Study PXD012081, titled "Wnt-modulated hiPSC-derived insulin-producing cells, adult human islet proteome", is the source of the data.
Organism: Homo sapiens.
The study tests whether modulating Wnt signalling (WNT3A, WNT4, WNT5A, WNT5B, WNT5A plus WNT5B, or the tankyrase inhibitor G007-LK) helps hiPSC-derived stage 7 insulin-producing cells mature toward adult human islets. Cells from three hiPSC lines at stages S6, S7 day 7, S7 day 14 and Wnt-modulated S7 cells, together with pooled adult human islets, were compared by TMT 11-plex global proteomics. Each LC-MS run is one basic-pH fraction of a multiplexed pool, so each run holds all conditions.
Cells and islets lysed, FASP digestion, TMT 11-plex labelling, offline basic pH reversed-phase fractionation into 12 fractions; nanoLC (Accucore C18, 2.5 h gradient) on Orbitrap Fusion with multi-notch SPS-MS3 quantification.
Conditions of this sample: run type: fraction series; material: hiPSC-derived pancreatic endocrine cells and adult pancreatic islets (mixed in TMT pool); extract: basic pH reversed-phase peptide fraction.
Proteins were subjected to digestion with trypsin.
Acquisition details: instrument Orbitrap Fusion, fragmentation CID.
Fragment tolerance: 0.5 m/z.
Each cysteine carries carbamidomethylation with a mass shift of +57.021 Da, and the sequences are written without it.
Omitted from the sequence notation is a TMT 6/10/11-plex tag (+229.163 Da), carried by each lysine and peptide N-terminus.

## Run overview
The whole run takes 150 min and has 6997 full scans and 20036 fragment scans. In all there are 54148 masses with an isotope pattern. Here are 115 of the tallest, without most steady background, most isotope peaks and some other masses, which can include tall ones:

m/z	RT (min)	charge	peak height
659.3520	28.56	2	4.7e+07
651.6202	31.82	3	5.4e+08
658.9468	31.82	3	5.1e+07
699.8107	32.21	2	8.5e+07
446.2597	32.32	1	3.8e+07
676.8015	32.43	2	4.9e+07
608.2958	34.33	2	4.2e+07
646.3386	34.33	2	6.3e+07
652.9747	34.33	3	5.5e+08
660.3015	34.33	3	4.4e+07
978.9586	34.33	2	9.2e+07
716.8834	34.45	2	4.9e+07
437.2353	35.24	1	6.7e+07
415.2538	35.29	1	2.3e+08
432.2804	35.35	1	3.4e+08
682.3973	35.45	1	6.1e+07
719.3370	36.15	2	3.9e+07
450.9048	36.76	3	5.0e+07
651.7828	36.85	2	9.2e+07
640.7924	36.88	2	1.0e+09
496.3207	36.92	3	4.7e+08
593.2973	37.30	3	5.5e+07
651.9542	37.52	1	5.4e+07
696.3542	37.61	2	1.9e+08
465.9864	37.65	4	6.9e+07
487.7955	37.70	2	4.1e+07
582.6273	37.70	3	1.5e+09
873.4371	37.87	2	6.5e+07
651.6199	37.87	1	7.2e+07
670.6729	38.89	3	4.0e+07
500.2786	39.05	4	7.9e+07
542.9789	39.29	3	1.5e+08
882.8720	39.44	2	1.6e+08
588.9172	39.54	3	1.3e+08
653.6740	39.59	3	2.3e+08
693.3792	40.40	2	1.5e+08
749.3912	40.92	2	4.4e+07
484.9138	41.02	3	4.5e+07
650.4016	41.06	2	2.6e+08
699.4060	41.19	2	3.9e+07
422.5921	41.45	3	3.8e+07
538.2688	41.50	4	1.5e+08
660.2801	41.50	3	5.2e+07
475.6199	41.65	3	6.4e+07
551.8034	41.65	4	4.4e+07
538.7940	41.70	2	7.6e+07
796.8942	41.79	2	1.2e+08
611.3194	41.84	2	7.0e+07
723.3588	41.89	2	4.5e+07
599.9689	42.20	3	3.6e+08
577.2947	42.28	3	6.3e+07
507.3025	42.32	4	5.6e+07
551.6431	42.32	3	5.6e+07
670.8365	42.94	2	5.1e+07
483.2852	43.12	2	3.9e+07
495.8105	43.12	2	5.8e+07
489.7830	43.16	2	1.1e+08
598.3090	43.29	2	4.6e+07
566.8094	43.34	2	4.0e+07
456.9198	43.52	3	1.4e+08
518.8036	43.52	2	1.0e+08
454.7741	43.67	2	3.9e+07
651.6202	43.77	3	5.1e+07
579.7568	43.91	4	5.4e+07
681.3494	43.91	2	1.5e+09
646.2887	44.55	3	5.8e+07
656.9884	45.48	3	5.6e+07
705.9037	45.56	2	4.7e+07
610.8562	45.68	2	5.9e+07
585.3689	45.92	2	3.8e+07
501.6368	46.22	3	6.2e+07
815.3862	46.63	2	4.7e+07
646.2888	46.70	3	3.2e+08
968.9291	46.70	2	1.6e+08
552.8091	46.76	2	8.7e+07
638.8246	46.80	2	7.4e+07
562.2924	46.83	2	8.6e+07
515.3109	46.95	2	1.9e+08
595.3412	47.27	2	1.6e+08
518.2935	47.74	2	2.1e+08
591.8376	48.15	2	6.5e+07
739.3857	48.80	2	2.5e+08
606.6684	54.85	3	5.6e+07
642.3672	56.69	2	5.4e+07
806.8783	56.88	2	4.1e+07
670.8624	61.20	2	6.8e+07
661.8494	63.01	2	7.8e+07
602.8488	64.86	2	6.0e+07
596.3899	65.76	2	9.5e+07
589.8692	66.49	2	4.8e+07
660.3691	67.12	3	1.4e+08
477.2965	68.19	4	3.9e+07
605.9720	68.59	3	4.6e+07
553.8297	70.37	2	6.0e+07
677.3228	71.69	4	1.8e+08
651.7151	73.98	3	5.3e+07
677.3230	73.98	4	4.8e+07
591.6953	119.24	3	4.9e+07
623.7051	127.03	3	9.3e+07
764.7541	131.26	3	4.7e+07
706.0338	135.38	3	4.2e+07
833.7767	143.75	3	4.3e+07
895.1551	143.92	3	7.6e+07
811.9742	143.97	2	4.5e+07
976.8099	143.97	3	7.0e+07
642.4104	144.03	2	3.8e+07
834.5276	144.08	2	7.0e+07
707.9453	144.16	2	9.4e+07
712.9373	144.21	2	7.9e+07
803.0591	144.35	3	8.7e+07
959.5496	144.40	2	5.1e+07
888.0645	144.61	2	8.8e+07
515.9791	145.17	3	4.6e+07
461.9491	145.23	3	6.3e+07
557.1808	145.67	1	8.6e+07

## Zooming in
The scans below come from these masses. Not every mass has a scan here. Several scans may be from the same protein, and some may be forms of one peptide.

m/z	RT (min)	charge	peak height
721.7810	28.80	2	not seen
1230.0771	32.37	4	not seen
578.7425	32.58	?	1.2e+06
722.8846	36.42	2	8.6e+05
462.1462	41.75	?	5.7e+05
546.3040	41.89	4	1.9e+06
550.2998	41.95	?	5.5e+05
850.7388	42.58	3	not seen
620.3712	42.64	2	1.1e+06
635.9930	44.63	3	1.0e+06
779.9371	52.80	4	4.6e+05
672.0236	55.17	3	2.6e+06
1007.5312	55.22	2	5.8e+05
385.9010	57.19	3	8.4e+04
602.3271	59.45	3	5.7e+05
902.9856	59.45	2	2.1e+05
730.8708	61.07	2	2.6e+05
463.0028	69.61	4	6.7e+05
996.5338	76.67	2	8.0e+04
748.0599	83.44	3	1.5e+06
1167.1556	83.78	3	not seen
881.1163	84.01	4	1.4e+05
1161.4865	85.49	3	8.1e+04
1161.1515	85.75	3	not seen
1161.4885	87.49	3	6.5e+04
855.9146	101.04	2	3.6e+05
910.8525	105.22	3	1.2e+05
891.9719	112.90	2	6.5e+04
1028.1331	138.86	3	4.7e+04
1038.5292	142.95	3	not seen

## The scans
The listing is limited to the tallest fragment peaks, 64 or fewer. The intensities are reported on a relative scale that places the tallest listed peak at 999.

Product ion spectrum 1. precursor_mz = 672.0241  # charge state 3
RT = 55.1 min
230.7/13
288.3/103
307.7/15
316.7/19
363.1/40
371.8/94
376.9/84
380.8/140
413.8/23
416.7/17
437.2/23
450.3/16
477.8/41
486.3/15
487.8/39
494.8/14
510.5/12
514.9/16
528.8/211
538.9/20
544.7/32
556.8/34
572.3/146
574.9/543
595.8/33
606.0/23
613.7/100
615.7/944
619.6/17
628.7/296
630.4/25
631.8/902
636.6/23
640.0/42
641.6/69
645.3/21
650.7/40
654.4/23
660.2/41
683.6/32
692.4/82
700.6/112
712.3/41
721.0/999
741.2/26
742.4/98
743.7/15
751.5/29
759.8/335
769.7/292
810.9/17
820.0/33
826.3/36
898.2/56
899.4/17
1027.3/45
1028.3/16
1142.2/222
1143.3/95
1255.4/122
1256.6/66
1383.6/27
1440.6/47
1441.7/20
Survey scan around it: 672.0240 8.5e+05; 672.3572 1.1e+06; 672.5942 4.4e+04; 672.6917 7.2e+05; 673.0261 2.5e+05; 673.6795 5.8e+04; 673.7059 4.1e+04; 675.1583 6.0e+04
Labelled peaks:
m/z 631.8: y4
m/z 759.8: y5
m/z 700.6: y11 2+
m/z 712.3: b6
m/z 898.2: b8
m/z 1027.3: b9
m/z 1142.2: b10
m/z 572.3: b10 2+
m/z 1255.4: b11
m/z 628.7: b11 2+
m/z 1383.6: b12
m/z 692.4: b12 2+
m/z 1440.6: b13
m/z 721.0: b13 2+
m/z 769.7: b14 2+
m/z 820.0: b15 2+
m/z 742.4: y5-NH3
m/z 751.5: b7-H2O
m/z 899.4: b8 M+1
m/z 1028.3: b9 M+1
m/z 1143.3: b10 M+1
m/z 1441.7: b13 M+1
Assignment: GEAGAPGEEDIQGPTK (0.99)
Source protein: Secretogranin-1 (CHGB, P05060)

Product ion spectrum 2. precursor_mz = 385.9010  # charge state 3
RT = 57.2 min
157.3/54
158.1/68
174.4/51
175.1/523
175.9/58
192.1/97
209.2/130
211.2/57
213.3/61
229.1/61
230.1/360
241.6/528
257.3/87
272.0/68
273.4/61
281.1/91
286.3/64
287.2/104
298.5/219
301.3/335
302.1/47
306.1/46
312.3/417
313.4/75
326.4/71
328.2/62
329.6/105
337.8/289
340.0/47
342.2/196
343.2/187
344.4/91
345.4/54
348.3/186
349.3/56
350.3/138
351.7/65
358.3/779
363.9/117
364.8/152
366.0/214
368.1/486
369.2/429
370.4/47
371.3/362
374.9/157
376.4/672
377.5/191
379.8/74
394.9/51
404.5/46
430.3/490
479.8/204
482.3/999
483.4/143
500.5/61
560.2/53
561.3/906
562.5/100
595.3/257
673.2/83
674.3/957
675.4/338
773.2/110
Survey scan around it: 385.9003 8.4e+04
Labelled peaks:
m/z 175.1: y1
m/z 312.3: y2
m/z 192.1: y3 2+
m/z 482.3: y4
m/z 241.6: y4 2+
m/z 595.3: y5
m/z 298.5: y5 2+
m/z 363.9: y6 2+
m/z 430.3: b2
m/z 561.3: b3
m/z 674.3: b4
m/z 337.8: b4 2+
m/z 158.1: y1-NH3
m/z 483.4: y4 M+1
m/z 675.4: b4 M+1
Assignment: SIMLVAHR (0.99)
Source protein: Atrial natriuretic peptide receptor 3 (NPR3, P17342)

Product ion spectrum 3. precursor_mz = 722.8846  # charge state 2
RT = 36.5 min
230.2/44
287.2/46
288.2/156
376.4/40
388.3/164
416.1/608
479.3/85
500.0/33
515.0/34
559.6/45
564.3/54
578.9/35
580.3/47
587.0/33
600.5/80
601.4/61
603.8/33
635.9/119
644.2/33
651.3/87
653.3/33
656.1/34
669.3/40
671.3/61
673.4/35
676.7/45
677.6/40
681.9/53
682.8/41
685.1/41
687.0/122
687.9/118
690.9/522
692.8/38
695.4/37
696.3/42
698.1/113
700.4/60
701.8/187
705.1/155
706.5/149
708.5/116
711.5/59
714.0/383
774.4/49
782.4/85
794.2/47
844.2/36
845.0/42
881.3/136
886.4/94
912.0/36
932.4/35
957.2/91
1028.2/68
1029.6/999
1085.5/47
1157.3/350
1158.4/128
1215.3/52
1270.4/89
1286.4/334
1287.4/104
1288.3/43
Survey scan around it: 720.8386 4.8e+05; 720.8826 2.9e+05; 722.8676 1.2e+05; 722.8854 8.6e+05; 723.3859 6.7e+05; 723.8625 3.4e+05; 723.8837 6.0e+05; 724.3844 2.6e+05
Labelled peaks:
m/z 288.2: y2
m/z 687.0: y6
m/z 774.4: y7
m/z 932.4: y9
m/z 1029.6: y10
m/z 287.2: b1
m/z 416.1: b2
m/z 600.5: b4
m/z 671.3: b5
m/z 886.4: b7
m/z 957.2: b8
m/z 1028.2: b9
m/z 1157.3: b10
m/z 1270.4: b11
m/z 669.3: y6-H2O
m/z 653.3: b5-H2O
m/z 714.0: parent-H2O 2+
Assignment: GEPSASQAAELR (0.99)
Source protein: ADP-ribose glycohydrolase MACROD1 (MACROD1, Q9BQ69)

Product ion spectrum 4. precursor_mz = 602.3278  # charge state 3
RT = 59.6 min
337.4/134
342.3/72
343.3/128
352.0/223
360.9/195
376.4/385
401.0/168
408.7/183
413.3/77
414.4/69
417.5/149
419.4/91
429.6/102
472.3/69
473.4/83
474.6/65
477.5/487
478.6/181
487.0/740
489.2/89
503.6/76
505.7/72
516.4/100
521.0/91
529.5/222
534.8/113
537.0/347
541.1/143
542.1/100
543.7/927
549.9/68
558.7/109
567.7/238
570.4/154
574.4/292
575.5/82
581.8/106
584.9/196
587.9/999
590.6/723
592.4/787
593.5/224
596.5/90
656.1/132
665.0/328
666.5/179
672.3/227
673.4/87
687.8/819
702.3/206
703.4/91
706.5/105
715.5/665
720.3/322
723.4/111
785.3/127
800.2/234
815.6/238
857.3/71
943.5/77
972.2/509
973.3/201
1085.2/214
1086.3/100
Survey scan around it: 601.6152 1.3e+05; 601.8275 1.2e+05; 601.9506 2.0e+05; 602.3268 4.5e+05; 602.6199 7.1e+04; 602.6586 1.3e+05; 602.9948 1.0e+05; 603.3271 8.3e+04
Labelled peaks:
m/z 376.4: y1
m/z 477.5: y2
m/z 592.4: y3
m/z 720.3: y4
m/z 360.9: y4 2+
m/z 417.5: y5 2+
m/z 474.6: y6 2+
m/z 503.6: y7 2+
m/z 567.7: y8 2+
m/z 672.3: b3
m/z 800.2: b4
m/z 857.3: b5
m/z 972.2: b6
m/z 487.0: b6 2+
m/z 543.7: b7 2+
m/z 665.0: b9 2+
m/z 715.5: b10 2+
m/z 702.3: y4-H2O
m/z 706.5: b10-H2O 2+
m/z 596.5: parent-H2O 3+
m/z 478.6: y2 M+1
m/z 593.5: y3 M+1
m/z 673.4: b3 M+1
m/z 703.4: y4-H2O M+1
m/z 973.3: b6 M+1
Assignment: WQQQGDLQDTK (0.99)
Source protein: Secretogranin-1 (CHGB, P05060)

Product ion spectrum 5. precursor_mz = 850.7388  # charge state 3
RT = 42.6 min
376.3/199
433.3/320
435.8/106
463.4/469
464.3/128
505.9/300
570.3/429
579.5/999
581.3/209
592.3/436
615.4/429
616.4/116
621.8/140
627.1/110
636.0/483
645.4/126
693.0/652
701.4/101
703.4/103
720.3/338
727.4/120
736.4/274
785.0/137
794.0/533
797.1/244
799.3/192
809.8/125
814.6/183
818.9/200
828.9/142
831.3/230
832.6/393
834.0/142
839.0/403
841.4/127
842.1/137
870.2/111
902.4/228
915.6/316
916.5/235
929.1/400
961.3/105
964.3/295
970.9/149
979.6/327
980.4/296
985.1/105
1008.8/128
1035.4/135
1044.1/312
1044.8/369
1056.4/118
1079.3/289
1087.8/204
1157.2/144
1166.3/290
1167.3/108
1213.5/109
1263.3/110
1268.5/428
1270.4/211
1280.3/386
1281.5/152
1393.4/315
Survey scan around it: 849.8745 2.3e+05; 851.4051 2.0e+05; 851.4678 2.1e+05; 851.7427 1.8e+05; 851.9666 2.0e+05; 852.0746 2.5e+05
Labelled peaks:
m/z 376.3: y1
m/z 463.4: y2
m/z 592.3: y3
m/z 720.3: y4
m/z 964.3: y6
m/z 1079.3: y7
m/z 1166.3: y8
m/z 1280.3: y9
m/z 1393.4: y10
m/z 581.3: b3
m/z 870.2: b5
m/z 435.8: b5 2+
m/z 1157.2: b8
m/z 579.5: b8 2+
m/z 1270.4: b9
m/z 636.0: b9 2+
m/z 693.0: b10 2+
m/z 736.4: b11 2+
m/z 794.0: b12 2+
m/z 915.6: b14 2+
m/z 979.6: b15 2+
m/z 1044.1: b16 2+
m/z 1087.8: b17 2+
m/z 831.3: y5-H2O
m/z 970.9: b15-H2O 2+
m/z 1035.4: b16-H2O 2+
m/z 464.3: y2 M+1
m/z 1167.3: y8 M+1
m/z 1281.5: y9 M+1
Assignment: TLHCEGTEINSDDEQESK (0.99)
Source protein: Condensin complex subunit 3 (NCAPG, Q9BPX3)

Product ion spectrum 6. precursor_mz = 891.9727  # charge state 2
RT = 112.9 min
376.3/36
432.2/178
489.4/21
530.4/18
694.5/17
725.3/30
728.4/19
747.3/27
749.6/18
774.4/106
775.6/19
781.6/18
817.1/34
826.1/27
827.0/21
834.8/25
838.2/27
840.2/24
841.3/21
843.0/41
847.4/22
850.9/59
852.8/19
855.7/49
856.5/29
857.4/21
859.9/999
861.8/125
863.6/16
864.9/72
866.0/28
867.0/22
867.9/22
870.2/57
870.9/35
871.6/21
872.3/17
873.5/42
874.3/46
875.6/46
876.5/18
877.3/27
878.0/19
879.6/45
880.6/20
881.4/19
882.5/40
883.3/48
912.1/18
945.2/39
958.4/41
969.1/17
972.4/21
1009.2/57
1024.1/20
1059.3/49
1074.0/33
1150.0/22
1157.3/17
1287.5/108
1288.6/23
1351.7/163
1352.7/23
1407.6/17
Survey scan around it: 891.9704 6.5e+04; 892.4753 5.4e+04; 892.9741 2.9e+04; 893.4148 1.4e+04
Labelled peaks:
m/z 376.3: y1
m/z 489.4: y2
m/z 774.4: y4
m/z 1351.7: y9
m/z 432.2: b2
m/z 747.3: b5
m/z 1407.6: b10
m/z 877.3: b6-NH3
m/z 775.6: y4 M+1
m/z 1352.7: y9 M+1
Assignment: SN(deam)SVEM(ox)DWVLK (0.95)
Source protein: Heterogeneous nuclear ribonucleoprotein H2 (HNRNPH2, P55795)

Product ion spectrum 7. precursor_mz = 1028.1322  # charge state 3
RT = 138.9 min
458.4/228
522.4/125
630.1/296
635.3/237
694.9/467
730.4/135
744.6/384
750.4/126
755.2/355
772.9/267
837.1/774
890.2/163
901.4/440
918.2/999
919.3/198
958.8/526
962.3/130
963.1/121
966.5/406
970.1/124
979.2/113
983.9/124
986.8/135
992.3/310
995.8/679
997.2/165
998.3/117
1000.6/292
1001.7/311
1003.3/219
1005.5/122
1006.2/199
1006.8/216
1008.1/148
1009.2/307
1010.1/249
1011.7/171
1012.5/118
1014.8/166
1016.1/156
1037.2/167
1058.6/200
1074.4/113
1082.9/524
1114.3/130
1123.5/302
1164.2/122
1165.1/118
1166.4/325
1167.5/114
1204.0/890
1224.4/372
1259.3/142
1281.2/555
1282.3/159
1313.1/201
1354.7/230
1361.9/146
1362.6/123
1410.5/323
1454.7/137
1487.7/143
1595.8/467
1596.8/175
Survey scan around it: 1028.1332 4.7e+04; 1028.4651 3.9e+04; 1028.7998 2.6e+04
Labelled peaks:
m/z 522.4: y4
m/z 635.3: y5
m/z 750.4: y6
m/z 966.5: y8
m/z 1037.2: y9
m/z 1166.4: y10
m/z 1410.5: y12
m/z 970.1: y17 2+
m/z 1082.9: y19 2+
m/z 1164.2: y20 2+
m/z 1313.1: y22 2+
m/z 755.2: b4
m/z 918.2: b5
m/z 1259.3: b8
m/z 630.1: b8 2+
m/z 694.9: b9 2+
m/z 1487.7: b10
m/z 744.6: b10 2+
m/z 772.9: b11 2+
m/z 901.4: b13 2+
m/z 958.8: b14 2+
m/z 1058.6: b16 2+
m/z 1123.5: b17 2+
m/z 1224.4: b19 2+
m/z 1281.2: b20 2+
m/z 1354.7: b21 2+
m/z 1454.7: b23 2+
m/z 1114.3: b17-H2O 2+
m/z 837.1: y7 or b12 2+
m/z 919.3: b5 M+1
m/z 1167.5: y10 M+1
Assignment: LDCHYPEDEVGQEDEAESDIFSIR (0.99)
Source protein: Complement component 1 Q subcomponent-binding protein, mitochondrial (C1QBP, Q07021)

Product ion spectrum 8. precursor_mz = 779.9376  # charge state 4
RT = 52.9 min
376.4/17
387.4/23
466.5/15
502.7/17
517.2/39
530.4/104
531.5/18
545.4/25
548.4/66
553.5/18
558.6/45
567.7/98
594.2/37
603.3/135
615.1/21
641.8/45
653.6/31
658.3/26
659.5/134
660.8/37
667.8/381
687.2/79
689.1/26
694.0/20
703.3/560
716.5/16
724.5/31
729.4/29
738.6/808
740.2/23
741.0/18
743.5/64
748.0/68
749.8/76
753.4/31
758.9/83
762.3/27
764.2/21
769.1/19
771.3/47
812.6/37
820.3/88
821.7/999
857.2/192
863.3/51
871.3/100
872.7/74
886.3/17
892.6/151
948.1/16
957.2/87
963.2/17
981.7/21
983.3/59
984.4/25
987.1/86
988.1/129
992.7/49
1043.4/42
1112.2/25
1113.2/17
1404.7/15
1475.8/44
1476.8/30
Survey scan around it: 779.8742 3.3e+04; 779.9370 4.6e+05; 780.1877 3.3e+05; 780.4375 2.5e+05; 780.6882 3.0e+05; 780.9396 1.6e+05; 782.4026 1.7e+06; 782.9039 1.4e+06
Labelled peaks:
m/z 530.4: y3
m/z 659.5: y4
m/z 871.3: y6
m/z 615.1: y7 2+
m/z 687.2: y9 2+
m/z 821.7: y12 2+
m/z 857.2: y13 2+
m/z 957.2: y15 2+
m/z 992.7: y16 2+
m/z 1043.4: y17 2+
m/z 387.4: b3 2+
m/z 567.7: b7 2+
m/z 603.3: b8 2+
m/z 667.8: b9 2+
m/z 703.3: b10 2+
m/z 1475.8: b11
m/z 738.6: b11 2+
m/z 820.3: b19 3+
m/z 892.6: y14 2+ or b15-H2O 2+
m/z 531.5: y3 M+1
m/z 1476.8: b11 M+1
Assignment: KGEGTTTAEAAPATGSKPDEPGK (0.99)
Source protein: Neuromodulin (GAP43, P17677)

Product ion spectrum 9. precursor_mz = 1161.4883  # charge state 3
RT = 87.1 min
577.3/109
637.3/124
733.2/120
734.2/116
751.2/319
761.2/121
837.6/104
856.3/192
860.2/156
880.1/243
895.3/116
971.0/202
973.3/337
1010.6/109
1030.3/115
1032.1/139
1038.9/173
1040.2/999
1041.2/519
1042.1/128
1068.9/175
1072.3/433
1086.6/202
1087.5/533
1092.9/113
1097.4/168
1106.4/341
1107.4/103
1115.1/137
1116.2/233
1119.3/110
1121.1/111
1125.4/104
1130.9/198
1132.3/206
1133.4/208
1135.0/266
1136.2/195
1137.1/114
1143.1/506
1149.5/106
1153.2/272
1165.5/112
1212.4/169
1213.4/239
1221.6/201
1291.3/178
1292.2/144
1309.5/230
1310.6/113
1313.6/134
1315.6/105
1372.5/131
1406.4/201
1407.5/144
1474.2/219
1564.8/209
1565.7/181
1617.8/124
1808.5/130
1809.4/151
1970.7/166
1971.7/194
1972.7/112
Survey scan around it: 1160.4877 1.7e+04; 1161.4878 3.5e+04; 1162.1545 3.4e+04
Labelled peaks:
m/z 637.3: y3
m/z 751.2: y4
m/z 1040.2: y6
m/z 577.3: y7 2+
m/z 1309.5: y9
m/z 1038.9: y16 2+
m/z 1313.6: y20 2+
m/z 1132.3: b8
m/z 1087.5: b17 2+
m/z 1165.5: b19 2+
m/z 1474.2: b24 2+
m/z 733.2: y4-H2O
m/z 1041.2: y6 M+1
m/z 1310.6: y9 M+1
Assignment: VN(-nh3)DGVCDCCDGTDEYNSGVICENTCK (0.65) / something unlisted (0.35)
Source protein: Glucosidase 2 subunit beta (PRKCSH, P14314), if the peptide is right

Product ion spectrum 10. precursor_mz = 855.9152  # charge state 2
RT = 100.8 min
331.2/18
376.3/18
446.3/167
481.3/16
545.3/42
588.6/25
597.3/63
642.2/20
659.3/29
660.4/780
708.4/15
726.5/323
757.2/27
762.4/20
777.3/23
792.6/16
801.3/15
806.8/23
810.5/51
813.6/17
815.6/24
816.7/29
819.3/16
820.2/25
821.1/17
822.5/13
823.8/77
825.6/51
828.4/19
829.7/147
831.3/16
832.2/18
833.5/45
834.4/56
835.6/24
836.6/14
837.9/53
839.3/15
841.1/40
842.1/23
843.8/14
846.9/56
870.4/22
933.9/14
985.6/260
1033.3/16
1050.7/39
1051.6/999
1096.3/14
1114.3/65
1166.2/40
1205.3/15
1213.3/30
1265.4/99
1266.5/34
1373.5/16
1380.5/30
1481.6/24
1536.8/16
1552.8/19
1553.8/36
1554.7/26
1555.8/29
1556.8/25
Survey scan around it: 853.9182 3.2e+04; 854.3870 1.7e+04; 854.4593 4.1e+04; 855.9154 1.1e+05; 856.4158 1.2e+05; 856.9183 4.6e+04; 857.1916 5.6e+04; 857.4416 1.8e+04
Labelled peaks:
m/z 597.3: y4
m/z 726.5: y5
m/z 1051.6: y8
m/z 1265.4: y10
m/z 1380.5: y11
m/z 446.3: b2
m/z 545.3: b3
m/z 660.4: b4
m/z 757.2: b5
m/z 870.4: b6
m/z 985.6: b7
m/z 846.9: parent-H2O 2+
m/z 1266.5: y10 M+1
Assignment: TDVDPLDEVCYR (0.99)
Source protein: DENN domain-containing protein 4C (DENND4C, Q5VZ89)

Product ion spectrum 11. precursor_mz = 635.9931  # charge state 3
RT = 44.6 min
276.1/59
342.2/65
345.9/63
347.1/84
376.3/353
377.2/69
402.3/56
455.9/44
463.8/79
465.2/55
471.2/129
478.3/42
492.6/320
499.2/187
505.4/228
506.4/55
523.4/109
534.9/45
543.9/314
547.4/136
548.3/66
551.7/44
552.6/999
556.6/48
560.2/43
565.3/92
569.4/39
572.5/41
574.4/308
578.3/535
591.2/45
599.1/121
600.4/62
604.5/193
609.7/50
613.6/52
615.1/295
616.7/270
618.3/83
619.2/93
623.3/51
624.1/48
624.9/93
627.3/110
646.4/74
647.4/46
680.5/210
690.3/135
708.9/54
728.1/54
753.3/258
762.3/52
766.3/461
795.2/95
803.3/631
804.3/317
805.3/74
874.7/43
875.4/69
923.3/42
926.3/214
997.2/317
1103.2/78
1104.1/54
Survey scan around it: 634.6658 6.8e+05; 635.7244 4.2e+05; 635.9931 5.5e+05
Labelled peaks:
m/z 376.3: y1
m/z 762.3: y4
m/z 552.6: y7 2+
m/z 690.3: b5
m/z 402.3: b6 2+
m/z 766.3: b12 2+
m/z 499.2: b8-H2O 2+
m/z 505.4: y2 or b3
m/z 803.3: y12 2+ or b6
m/z 377.2: y1 M+1
Assignment: AM(ox)GQGLPDEEQEK (0.90)
Source protein: Ribosomal biogenesis protein LAS1L (LAS1L, Q9Y4W2)

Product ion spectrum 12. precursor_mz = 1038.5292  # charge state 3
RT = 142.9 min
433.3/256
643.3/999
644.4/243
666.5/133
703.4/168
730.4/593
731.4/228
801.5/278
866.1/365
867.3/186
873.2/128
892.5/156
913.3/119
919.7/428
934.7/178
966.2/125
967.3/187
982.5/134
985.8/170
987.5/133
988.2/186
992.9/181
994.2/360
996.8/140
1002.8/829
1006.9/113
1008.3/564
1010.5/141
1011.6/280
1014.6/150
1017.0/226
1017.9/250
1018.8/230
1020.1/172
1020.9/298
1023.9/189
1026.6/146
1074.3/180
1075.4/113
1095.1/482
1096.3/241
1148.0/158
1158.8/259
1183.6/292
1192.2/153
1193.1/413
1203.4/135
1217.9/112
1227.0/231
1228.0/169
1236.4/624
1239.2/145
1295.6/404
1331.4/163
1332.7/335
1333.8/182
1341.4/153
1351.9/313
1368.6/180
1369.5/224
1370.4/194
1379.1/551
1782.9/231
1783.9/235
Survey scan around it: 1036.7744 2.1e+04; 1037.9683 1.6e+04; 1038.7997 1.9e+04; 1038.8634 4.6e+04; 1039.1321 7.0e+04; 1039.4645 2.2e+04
Labelled peaks:
m/z 433.3: y2
m/z 643.3: y4
m/z 730.4: y5
m/z 801.5: y6
m/z 1203.4: y10
m/z 1331.4: y11
m/z 666.5: y11 2+
m/z 873.2: y15 2+
m/z 1010.5: y18 2+
m/z 703.4: b4
m/z 967.3: b6
m/z 1368.6: b10
m/z 1782.9: b14
m/z 1020.9: b16 2+
m/z 1236.4: b21 2+
m/z 1341.4: b23 2+
m/z 1369.5: b24 2+
m/z 1011.6: b16-H2O 2+
m/z 1148.0: b19-H2O 2+
m/z 1183.6: b20-H2O 2+
m/z 1227.0: b21-H2O 2+
m/z 1074.3: y9 or y19 2+
m/z 644.4: y4 M+1
m/z 731.4: y5 M+1
m/z 1783.9: b14 M+1
Assignment: ICSIYTQSGEN(deam)SLVQEGSEASPIGK (0.70) / ICSIYTQ(deam)SGENSLVQEGSEASPIGK (0.10) / ICSIYTQSGENSLVQ(deam)EGSEASPIGK (0.05) / something unlisted (0.15)
The site of the modification is ambiguous.
Source protein: Ribosomal biogenesis protein LAS1L (LAS1L, Q9Y4W2)

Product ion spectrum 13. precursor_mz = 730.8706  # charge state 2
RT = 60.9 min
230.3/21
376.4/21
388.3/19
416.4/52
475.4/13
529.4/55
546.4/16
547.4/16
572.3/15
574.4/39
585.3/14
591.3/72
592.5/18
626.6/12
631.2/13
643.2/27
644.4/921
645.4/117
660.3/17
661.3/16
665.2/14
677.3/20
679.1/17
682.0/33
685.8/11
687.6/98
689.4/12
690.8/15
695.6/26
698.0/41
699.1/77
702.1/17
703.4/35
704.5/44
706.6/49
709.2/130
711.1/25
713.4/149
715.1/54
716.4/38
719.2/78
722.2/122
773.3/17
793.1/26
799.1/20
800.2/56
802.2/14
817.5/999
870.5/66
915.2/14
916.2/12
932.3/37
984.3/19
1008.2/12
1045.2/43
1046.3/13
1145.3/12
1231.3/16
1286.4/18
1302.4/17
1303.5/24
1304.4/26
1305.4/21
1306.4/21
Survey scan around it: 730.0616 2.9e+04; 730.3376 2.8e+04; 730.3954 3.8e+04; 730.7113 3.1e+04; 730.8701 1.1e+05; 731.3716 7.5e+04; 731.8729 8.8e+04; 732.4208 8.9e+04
Labelled peaks:
m/z 591.3: y5
m/z 817.5: y7
m/z 932.3: y8
m/z 416.4: b1
m/z 529.4: b2
m/z 644.4: b3
m/z 870.5: b5
m/z 703.4: y6-NH3
m/z 713.4: a4
m/z 722.2: parent-H2O 2+
m/z 592.5: y5 M+1
m/z 645.4: b3 M+1
Assignment: WLDPENSTNR (0.99)
Source protein: Protein ecdysoneless homolog (ECD, O95905)

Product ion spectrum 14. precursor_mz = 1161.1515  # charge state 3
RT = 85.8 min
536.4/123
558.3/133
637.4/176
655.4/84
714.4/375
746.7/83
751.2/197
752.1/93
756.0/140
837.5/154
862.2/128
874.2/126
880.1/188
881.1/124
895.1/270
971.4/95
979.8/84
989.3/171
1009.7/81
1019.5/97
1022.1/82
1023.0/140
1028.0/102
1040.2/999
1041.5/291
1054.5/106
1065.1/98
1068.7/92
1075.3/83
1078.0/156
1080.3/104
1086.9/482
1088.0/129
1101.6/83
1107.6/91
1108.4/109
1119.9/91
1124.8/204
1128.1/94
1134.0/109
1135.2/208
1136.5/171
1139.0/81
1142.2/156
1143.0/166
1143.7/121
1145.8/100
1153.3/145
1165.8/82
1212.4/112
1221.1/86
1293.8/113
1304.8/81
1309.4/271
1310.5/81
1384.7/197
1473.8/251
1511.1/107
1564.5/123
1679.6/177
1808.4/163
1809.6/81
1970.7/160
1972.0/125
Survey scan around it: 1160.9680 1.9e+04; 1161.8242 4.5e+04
Labelled peaks:
m/z 751.2: y4
m/z 880.1: y5
m/z 1040.2: y6
m/z 1153.3: y7
m/z 1309.4: y9
m/z 1009.7: y15 2+
m/z 1304.8: y20 2+
m/z 1384.7: y21 2+
m/z 714.4: b5
m/z 874.2: b6
m/z 971.4: b7
m/z 1564.5: b12
m/z 1679.6: b13
m/z 1808.4: b14
m/z 1086.9: b17 2+
m/z 1473.8: b24 2+
m/z 862.2: y5-H2O
m/z 1212.4: b20-H2O 2+
m/z 752.1: y4 M+1
m/z 881.1: y5 M+1
m/z 1310.5: y9 M+1
m/z 1809.6: b14 M+1
Assignment: VNDGVCD(-h2o)CCDGTDEYNSGVICENTCK (0.65) / VNDGVCDCCD(-h2o)GTDEYNSGVICENTCK (0.15) / VNDGVCDCCDGTD(-h2o)EYNSGVICENTCK (0.05) / VNDGVCDCCDGT(-h2o)DEYNSGVICENTCK (0.05)
The site of the modification is ambiguous.
Source protein: Glucosidase 2 subunit beta (PRKCSH, P14314)

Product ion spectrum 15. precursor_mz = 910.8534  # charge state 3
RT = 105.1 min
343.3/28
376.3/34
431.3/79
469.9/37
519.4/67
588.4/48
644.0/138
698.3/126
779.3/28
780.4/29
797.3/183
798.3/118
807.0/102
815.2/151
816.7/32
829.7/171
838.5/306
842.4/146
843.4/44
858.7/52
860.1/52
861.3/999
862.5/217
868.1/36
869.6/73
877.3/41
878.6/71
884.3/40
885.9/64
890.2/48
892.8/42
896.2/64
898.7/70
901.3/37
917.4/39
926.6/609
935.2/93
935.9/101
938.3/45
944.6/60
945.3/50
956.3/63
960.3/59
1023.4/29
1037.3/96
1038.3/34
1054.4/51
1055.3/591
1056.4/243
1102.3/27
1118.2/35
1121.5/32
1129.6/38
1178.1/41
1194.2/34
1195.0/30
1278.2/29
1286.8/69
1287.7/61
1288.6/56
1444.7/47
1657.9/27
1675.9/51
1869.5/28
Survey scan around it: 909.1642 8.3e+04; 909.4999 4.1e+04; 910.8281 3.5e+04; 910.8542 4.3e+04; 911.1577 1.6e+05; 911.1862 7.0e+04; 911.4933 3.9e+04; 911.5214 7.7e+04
Labelled peaks:
m/z 376.3: y1
m/z 842.4: y5
m/z 1286.8: y7
m/z 644.0: y7 2+
m/z 815.2: y10 2+
m/z 858.7: y11 2+
m/z 343.3: b1
m/z 901.3: b6
m/z 1444.7: b11
m/z 945.3: b13 2+
m/z 1178.1: b17 2+
m/z 935.9: b13-H2O 2+
m/z 843.4: y5 M+1
m/z 1287.7: y7 M+1
Assignment: LLQTTN(deam)NSPMNSKPQQIK (0.50) / LLQTTNNSPMN(deam)SKPQQIK (0.15) / LLQTTNN(deam)SPMNSKPQQIK (0.10) / LLQ(deam)TTNNSPMNSKPQQIK (0.05) / something unlisted (0.20)
The site of the modification is ambiguous.
Source protein: GTP-binding protein 1 (GTPBP1, O00178), if the peptide is right

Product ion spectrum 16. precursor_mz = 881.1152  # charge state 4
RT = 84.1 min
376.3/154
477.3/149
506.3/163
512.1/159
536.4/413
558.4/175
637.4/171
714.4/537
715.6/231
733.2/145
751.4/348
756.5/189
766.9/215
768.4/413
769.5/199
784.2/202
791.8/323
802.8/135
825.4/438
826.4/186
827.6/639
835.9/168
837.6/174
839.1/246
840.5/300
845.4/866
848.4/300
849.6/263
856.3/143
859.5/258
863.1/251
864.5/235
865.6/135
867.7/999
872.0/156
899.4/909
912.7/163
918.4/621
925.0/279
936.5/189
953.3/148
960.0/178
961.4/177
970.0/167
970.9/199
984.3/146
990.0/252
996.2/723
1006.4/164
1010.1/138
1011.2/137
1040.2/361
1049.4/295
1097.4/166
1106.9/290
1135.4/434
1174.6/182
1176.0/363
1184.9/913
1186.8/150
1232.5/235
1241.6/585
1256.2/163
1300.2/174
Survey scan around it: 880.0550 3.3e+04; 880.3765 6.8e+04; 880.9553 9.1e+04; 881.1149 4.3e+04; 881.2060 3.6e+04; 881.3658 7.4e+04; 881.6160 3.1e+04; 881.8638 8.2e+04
Labelled peaks: nothing assigned
Assignment: none found

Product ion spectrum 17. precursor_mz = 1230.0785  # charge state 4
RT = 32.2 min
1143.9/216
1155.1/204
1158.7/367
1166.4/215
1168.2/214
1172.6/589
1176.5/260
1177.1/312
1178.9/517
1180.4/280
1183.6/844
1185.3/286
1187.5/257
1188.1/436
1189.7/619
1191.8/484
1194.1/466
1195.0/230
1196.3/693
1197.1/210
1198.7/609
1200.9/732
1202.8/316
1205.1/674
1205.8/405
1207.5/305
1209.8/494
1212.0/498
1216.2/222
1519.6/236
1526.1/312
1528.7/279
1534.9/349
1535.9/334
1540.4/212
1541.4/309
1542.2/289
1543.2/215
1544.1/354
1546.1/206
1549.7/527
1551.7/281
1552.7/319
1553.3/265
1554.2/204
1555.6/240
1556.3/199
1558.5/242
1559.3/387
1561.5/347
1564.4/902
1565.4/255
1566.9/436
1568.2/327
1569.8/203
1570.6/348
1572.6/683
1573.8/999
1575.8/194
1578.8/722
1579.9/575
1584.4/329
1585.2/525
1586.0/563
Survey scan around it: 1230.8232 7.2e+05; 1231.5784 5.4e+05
Labelled peaks: nothing assigned
Assignment: no reliable match

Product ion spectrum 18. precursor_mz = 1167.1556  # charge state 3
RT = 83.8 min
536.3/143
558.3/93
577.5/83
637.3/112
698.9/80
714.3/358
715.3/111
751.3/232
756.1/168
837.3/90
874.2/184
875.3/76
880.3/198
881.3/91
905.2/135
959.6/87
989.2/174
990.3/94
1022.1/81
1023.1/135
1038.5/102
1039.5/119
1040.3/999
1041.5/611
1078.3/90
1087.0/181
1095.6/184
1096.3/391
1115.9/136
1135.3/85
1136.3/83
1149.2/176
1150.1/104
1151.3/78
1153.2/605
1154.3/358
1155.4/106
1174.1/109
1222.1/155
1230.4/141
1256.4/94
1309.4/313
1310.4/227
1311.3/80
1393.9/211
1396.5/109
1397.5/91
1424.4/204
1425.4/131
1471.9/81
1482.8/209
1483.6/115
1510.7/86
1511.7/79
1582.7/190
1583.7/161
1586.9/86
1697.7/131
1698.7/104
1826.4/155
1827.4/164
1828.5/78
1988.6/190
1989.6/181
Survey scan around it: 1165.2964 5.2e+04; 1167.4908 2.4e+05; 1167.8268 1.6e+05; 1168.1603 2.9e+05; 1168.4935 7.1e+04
Labelled peaks:
m/z 536.3: y2
m/z 637.3: y3
m/z 751.3: y4
m/z 880.3: y5
m/z 1040.3: y6
m/z 1153.2: y7
m/z 577.5: y7 2+
m/z 1396.5: y10
m/z 698.9: y10 2+
m/z 1510.7: y11
m/z 837.3: y12 2+
m/z 959.6: y14 2+
m/z 1038.5: y16 2+
m/z 1256.4: y19 2+
m/z 1393.9: y21 2+
m/z 1471.9: y23 2+
m/z 714.3: b5
m/z 874.2: b6
m/z 989.2: b7
m/z 1149.2: b8
m/z 1424.4: b10
m/z 1826.4: b14
m/z 1174.1: b19 2+
m/z 1230.4: b20 2+
m/z 1482.8: b24 2+
m/z 1135.3: y7-H2O
m/z 1087.0: b17-H2O 2+ or y17-H2O 2+
m/z 1095.6: b17 2+ or y17 2+
m/z 1309.4: y9 or b9
m/z 715.3: b5 M+1
m/z 875.3: b6 M+1
m/z 881.3: y5 M+1
m/z 990.3: b7 M+1
m/z 1150.1: b8 M+1
m/z 1154.3: y7 M+1
m/z 1397.5: y10 M+1
m/z 1425.4: b10 M+1
m/z 1511.7: y11 M+1
m/z 1827.4: b14 M+1
Assignment: VNDGVCDCCDGTDEYNSGVICENTCK (0.99)
Source protein: Glucosidase 2 subunit beta (PRKCSH, P14314)

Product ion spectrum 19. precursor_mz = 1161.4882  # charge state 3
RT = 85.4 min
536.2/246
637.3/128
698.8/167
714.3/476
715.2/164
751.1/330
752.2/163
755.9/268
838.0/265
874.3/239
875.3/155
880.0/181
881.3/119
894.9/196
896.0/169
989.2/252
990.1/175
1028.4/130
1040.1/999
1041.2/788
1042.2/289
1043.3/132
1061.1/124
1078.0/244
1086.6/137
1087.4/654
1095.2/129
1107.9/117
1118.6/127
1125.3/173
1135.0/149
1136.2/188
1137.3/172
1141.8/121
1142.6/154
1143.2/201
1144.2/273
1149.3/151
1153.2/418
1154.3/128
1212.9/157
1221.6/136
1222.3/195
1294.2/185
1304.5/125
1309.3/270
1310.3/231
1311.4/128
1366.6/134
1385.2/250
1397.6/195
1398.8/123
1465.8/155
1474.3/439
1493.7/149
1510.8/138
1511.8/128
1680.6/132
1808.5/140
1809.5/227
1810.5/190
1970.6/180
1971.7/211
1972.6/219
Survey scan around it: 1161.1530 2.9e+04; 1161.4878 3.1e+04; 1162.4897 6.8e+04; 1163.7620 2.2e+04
Labelled peaks: nothing assigned
Assignment: no peptide assigned

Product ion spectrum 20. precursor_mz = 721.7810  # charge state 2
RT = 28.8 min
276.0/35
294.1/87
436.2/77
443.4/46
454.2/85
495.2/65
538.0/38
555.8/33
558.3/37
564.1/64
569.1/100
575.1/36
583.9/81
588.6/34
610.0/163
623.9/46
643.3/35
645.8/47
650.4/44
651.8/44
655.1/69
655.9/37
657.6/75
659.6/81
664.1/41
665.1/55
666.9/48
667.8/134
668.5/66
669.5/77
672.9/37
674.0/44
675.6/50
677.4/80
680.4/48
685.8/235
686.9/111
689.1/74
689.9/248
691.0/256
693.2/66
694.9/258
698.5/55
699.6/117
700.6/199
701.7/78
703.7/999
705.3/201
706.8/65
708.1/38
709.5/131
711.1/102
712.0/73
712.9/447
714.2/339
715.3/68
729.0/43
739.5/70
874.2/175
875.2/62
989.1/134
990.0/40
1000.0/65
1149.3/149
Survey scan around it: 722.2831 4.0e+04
Relative to scan 18, the neutral mass is about 2056.90 Da lighter. Shared peaks include scan 18's b5, b6, b7 and b8.
Labelled peaks:
m/z 294.1: y2
m/z 454.2: y3
m/z 569.1: y4
m/z 729.0: y5
m/z 1000.0: y8
m/z 558.3: b3
m/z 714.2: b5
m/z 874.2: b6
m/z 989.1: b7
m/z 1149.3: b8
m/z 276.0: y2-H2O
m/z 711.1: y5-H2O
m/z 712.9: parent-H2O 2+
m/z 715.3: b5 M+1
m/z 875.2: b6 M+1
m/z 990.0: b7 M+1
Assignment: VNDGVCDCCD (0.99)
Source protein: Glucosidase 2 subunit beta (PRKCSH, P14314)

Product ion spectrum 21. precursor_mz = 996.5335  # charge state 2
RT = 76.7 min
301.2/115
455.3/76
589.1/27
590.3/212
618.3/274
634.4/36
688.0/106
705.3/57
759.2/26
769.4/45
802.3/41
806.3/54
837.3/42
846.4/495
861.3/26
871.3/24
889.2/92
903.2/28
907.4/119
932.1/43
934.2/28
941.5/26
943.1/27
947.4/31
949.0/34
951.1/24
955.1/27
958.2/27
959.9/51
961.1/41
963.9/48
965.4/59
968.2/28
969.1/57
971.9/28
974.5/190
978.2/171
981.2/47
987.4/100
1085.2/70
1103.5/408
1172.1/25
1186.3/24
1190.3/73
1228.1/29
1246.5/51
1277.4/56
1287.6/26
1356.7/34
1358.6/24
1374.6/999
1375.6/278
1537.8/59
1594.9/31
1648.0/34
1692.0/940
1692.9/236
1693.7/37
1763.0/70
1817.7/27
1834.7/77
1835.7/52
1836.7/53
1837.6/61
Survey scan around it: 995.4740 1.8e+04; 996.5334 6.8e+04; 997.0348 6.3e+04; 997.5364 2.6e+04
Labelled peaks:
m/z 634.4: y6
m/z 705.3: y7
m/z 806.3: y8
m/z 907.4: y9
m/z 1103.5: y11
m/z 1374.6: y14
m/z 688.0: y14 2+
m/z 1537.8: y15
m/z 769.4: y15 2+
m/z 1594.9: y16
m/z 1692.0: y17
m/z 846.4: y17 2+
m/z 301.2: b1
m/z 455.3: b3
m/z 618.3: b4
m/z 802.3: b6
m/z 889.2: b7
m/z 1287.6: b11
m/z 1358.6: b12
m/z 1817.7: b17
m/z 1356.7: y14-H2O
m/z 871.3: b7-H2O
m/z 590.3: a4
m/z 861.3: a7
m/z 987.4: parent-H2O 2+
m/z 1375.6: y14 M+1
m/z 1692.9: y17 M+1
Assignment: APGYPSSPVTTASGTTLR (0.99)
Source protein: Chromodomain-helicase-DNA-binding protein 8 (CHD8, Q9HCK8)

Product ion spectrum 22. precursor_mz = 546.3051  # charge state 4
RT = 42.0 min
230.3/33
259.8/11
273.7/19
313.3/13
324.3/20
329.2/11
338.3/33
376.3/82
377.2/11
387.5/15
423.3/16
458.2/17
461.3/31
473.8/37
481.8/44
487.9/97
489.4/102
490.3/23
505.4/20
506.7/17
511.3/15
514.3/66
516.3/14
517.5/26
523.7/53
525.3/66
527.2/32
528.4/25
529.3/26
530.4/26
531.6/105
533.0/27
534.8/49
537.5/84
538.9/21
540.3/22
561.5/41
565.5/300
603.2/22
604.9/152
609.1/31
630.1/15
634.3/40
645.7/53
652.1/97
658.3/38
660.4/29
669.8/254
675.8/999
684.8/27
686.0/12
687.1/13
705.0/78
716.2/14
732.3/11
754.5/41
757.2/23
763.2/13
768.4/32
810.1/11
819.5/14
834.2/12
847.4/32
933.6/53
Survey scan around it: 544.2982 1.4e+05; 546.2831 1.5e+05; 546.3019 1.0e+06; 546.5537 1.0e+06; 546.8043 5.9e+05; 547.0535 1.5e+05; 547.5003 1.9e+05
Labelled peaks:
m/z 376.3: y1
m/z 489.4: y2
m/z 604.9: y6 2+
m/z 669.8: y7 2+
m/z 705.0: y8 2+
m/z 754.5: y9 2+
m/z 675.8: b3
m/z 487.9: b6 2+
m/z 531.6: b7 2+
m/z 847.4: b10 2+
m/z 565.5: b10 3+
m/z 529.3: b2-NH3
m/z 658.3: b3-NH3
m/z 377.2: y1 M+1
m/z 490.3: y2 M+1
Assignment: CREVAESCKDIK (0.99)
Source protein: Isocitrate dehydrogenase [NAD] subunit alpha, mitochondrial (IDH3A, P50213)

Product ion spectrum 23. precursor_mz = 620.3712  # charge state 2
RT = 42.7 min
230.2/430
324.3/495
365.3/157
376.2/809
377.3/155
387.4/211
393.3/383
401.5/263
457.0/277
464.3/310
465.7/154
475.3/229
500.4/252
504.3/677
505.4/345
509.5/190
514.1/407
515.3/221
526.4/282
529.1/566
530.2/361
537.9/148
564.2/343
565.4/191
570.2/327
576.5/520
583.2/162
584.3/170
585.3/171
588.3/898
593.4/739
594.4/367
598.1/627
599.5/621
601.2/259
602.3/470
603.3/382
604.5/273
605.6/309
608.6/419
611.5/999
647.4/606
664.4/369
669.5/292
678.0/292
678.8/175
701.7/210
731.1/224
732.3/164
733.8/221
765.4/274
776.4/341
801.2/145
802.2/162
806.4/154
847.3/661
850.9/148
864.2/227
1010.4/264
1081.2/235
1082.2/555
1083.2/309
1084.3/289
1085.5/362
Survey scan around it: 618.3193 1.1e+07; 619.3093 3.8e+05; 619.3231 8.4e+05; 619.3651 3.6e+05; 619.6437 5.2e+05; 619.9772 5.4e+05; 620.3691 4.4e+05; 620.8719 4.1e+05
Labelled peaks:
m/z 376.2: y1
m/z 475.3: y2
m/z 576.5: y3
m/z 647.4: y4
m/z 324.3: y4 2+
m/z 776.4: y5
m/z 847.3: y6
m/z 393.3: b1
m/z 464.3: b2
m/z 593.4: b3
m/z 664.4: b4
m/z 765.4: b5
m/z 365.3: a1
m/z 611.5: parent-H2O 2+
m/z 377.3: y1 M+1
m/z 594.4: b3 M+1
Assignment: YAEATVK (0.99)
Source protein: Dedicator of cytokinesis protein 6 (DOCK6, Q96HP0)

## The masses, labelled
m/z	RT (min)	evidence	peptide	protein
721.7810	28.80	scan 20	VNDGVCDCCD	PRKCSH
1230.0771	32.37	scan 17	unlabelled	-
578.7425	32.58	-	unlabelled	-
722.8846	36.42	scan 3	GEPSASQAAELR	MACROD1
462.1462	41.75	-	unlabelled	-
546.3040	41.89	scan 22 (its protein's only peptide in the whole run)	CREVAESCKDIK	IDH3A (rests on one peptide)
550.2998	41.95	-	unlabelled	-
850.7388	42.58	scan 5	TLHCEGTEINSDDEQESK	NCAPG
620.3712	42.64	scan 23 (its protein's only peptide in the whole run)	YAEATVK	DOCK6 (rests on one peptide)
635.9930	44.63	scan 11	AM(ox)GQGLPDEEQEK	LAS1L
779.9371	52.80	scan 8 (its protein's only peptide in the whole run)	KGEGTTTAEAAPATGSKPDEPGK	GAP43 (rests on one peptide)
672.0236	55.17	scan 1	GEAGAPGEEDIQGPTK	CHGB
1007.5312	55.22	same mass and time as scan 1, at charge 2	GEAGAPGEEDIQGPTK	CHGB
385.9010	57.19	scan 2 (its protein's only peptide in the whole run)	SIMLVAHR	NPR3 (rests on one peptide)
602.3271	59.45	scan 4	WQQQGDLQDTK	CHGB
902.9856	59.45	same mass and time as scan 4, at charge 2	WQQQGDLQDTK	CHGB
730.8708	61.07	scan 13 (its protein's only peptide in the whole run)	WLDPENSTNR	ECD (rests on one peptide)
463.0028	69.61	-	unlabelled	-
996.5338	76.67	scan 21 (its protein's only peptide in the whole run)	APGYPSSPVTTASGTTLR	CHD8 (rests on one peptide)
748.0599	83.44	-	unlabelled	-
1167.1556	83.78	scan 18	VNDGVCDCCDGTDEYNSGVICENTCK	PRKCSH
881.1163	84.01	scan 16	unlabelled	-
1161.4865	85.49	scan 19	unlabelled	-
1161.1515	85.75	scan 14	VNDGVCD(-h2o)CCDGTDEYNSGVICENTCK (site uncertain)	PRKCSH
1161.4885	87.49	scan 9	VN(-nh3)DGVCDCCDGTDEYNSGVICENTCK (uncertain)	PRKCSH, if the peptide is right
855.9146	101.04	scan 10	TDVDPLDEVCYR	DENND4C
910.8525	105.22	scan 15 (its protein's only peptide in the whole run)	LLQTTN(deam)NSPMNSKPQQIK (uncertain)	GTPBP1, if the peptide is right (rests on one peptide)
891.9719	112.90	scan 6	SN(deam)SVEM(ox)DWVLK	HNRNPH2
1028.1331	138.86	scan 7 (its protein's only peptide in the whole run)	LDCHYPEDEVGQEDEAESDIFSIR	C1QBP (rests on one peptide)
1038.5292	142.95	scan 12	ICSIYTQSGEN(deam)SLVQEGSEASPIGK (site uncertain)	LAS1L

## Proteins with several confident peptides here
- Scans 1 and 4: 2 peptides of Secretogranin-1 (CHGB, P05060). These scans cover residues 102-117 and 483-493 of its 677 residues.
- Scans 11 and 12: 2 peptides of Ribosomal biogenesis protein LAS1L (LAS1L, Q9Y4W2). These scans cover residues 487-499 and 503-527 of its 734 residues.
- Scans 14, 18 and 20: 2 peptides of Glucosidase 2 subunit beta (PRKCSH, P14314). These scans cover residues 92-117 of its 528 residues. Scan 9 may belong here too.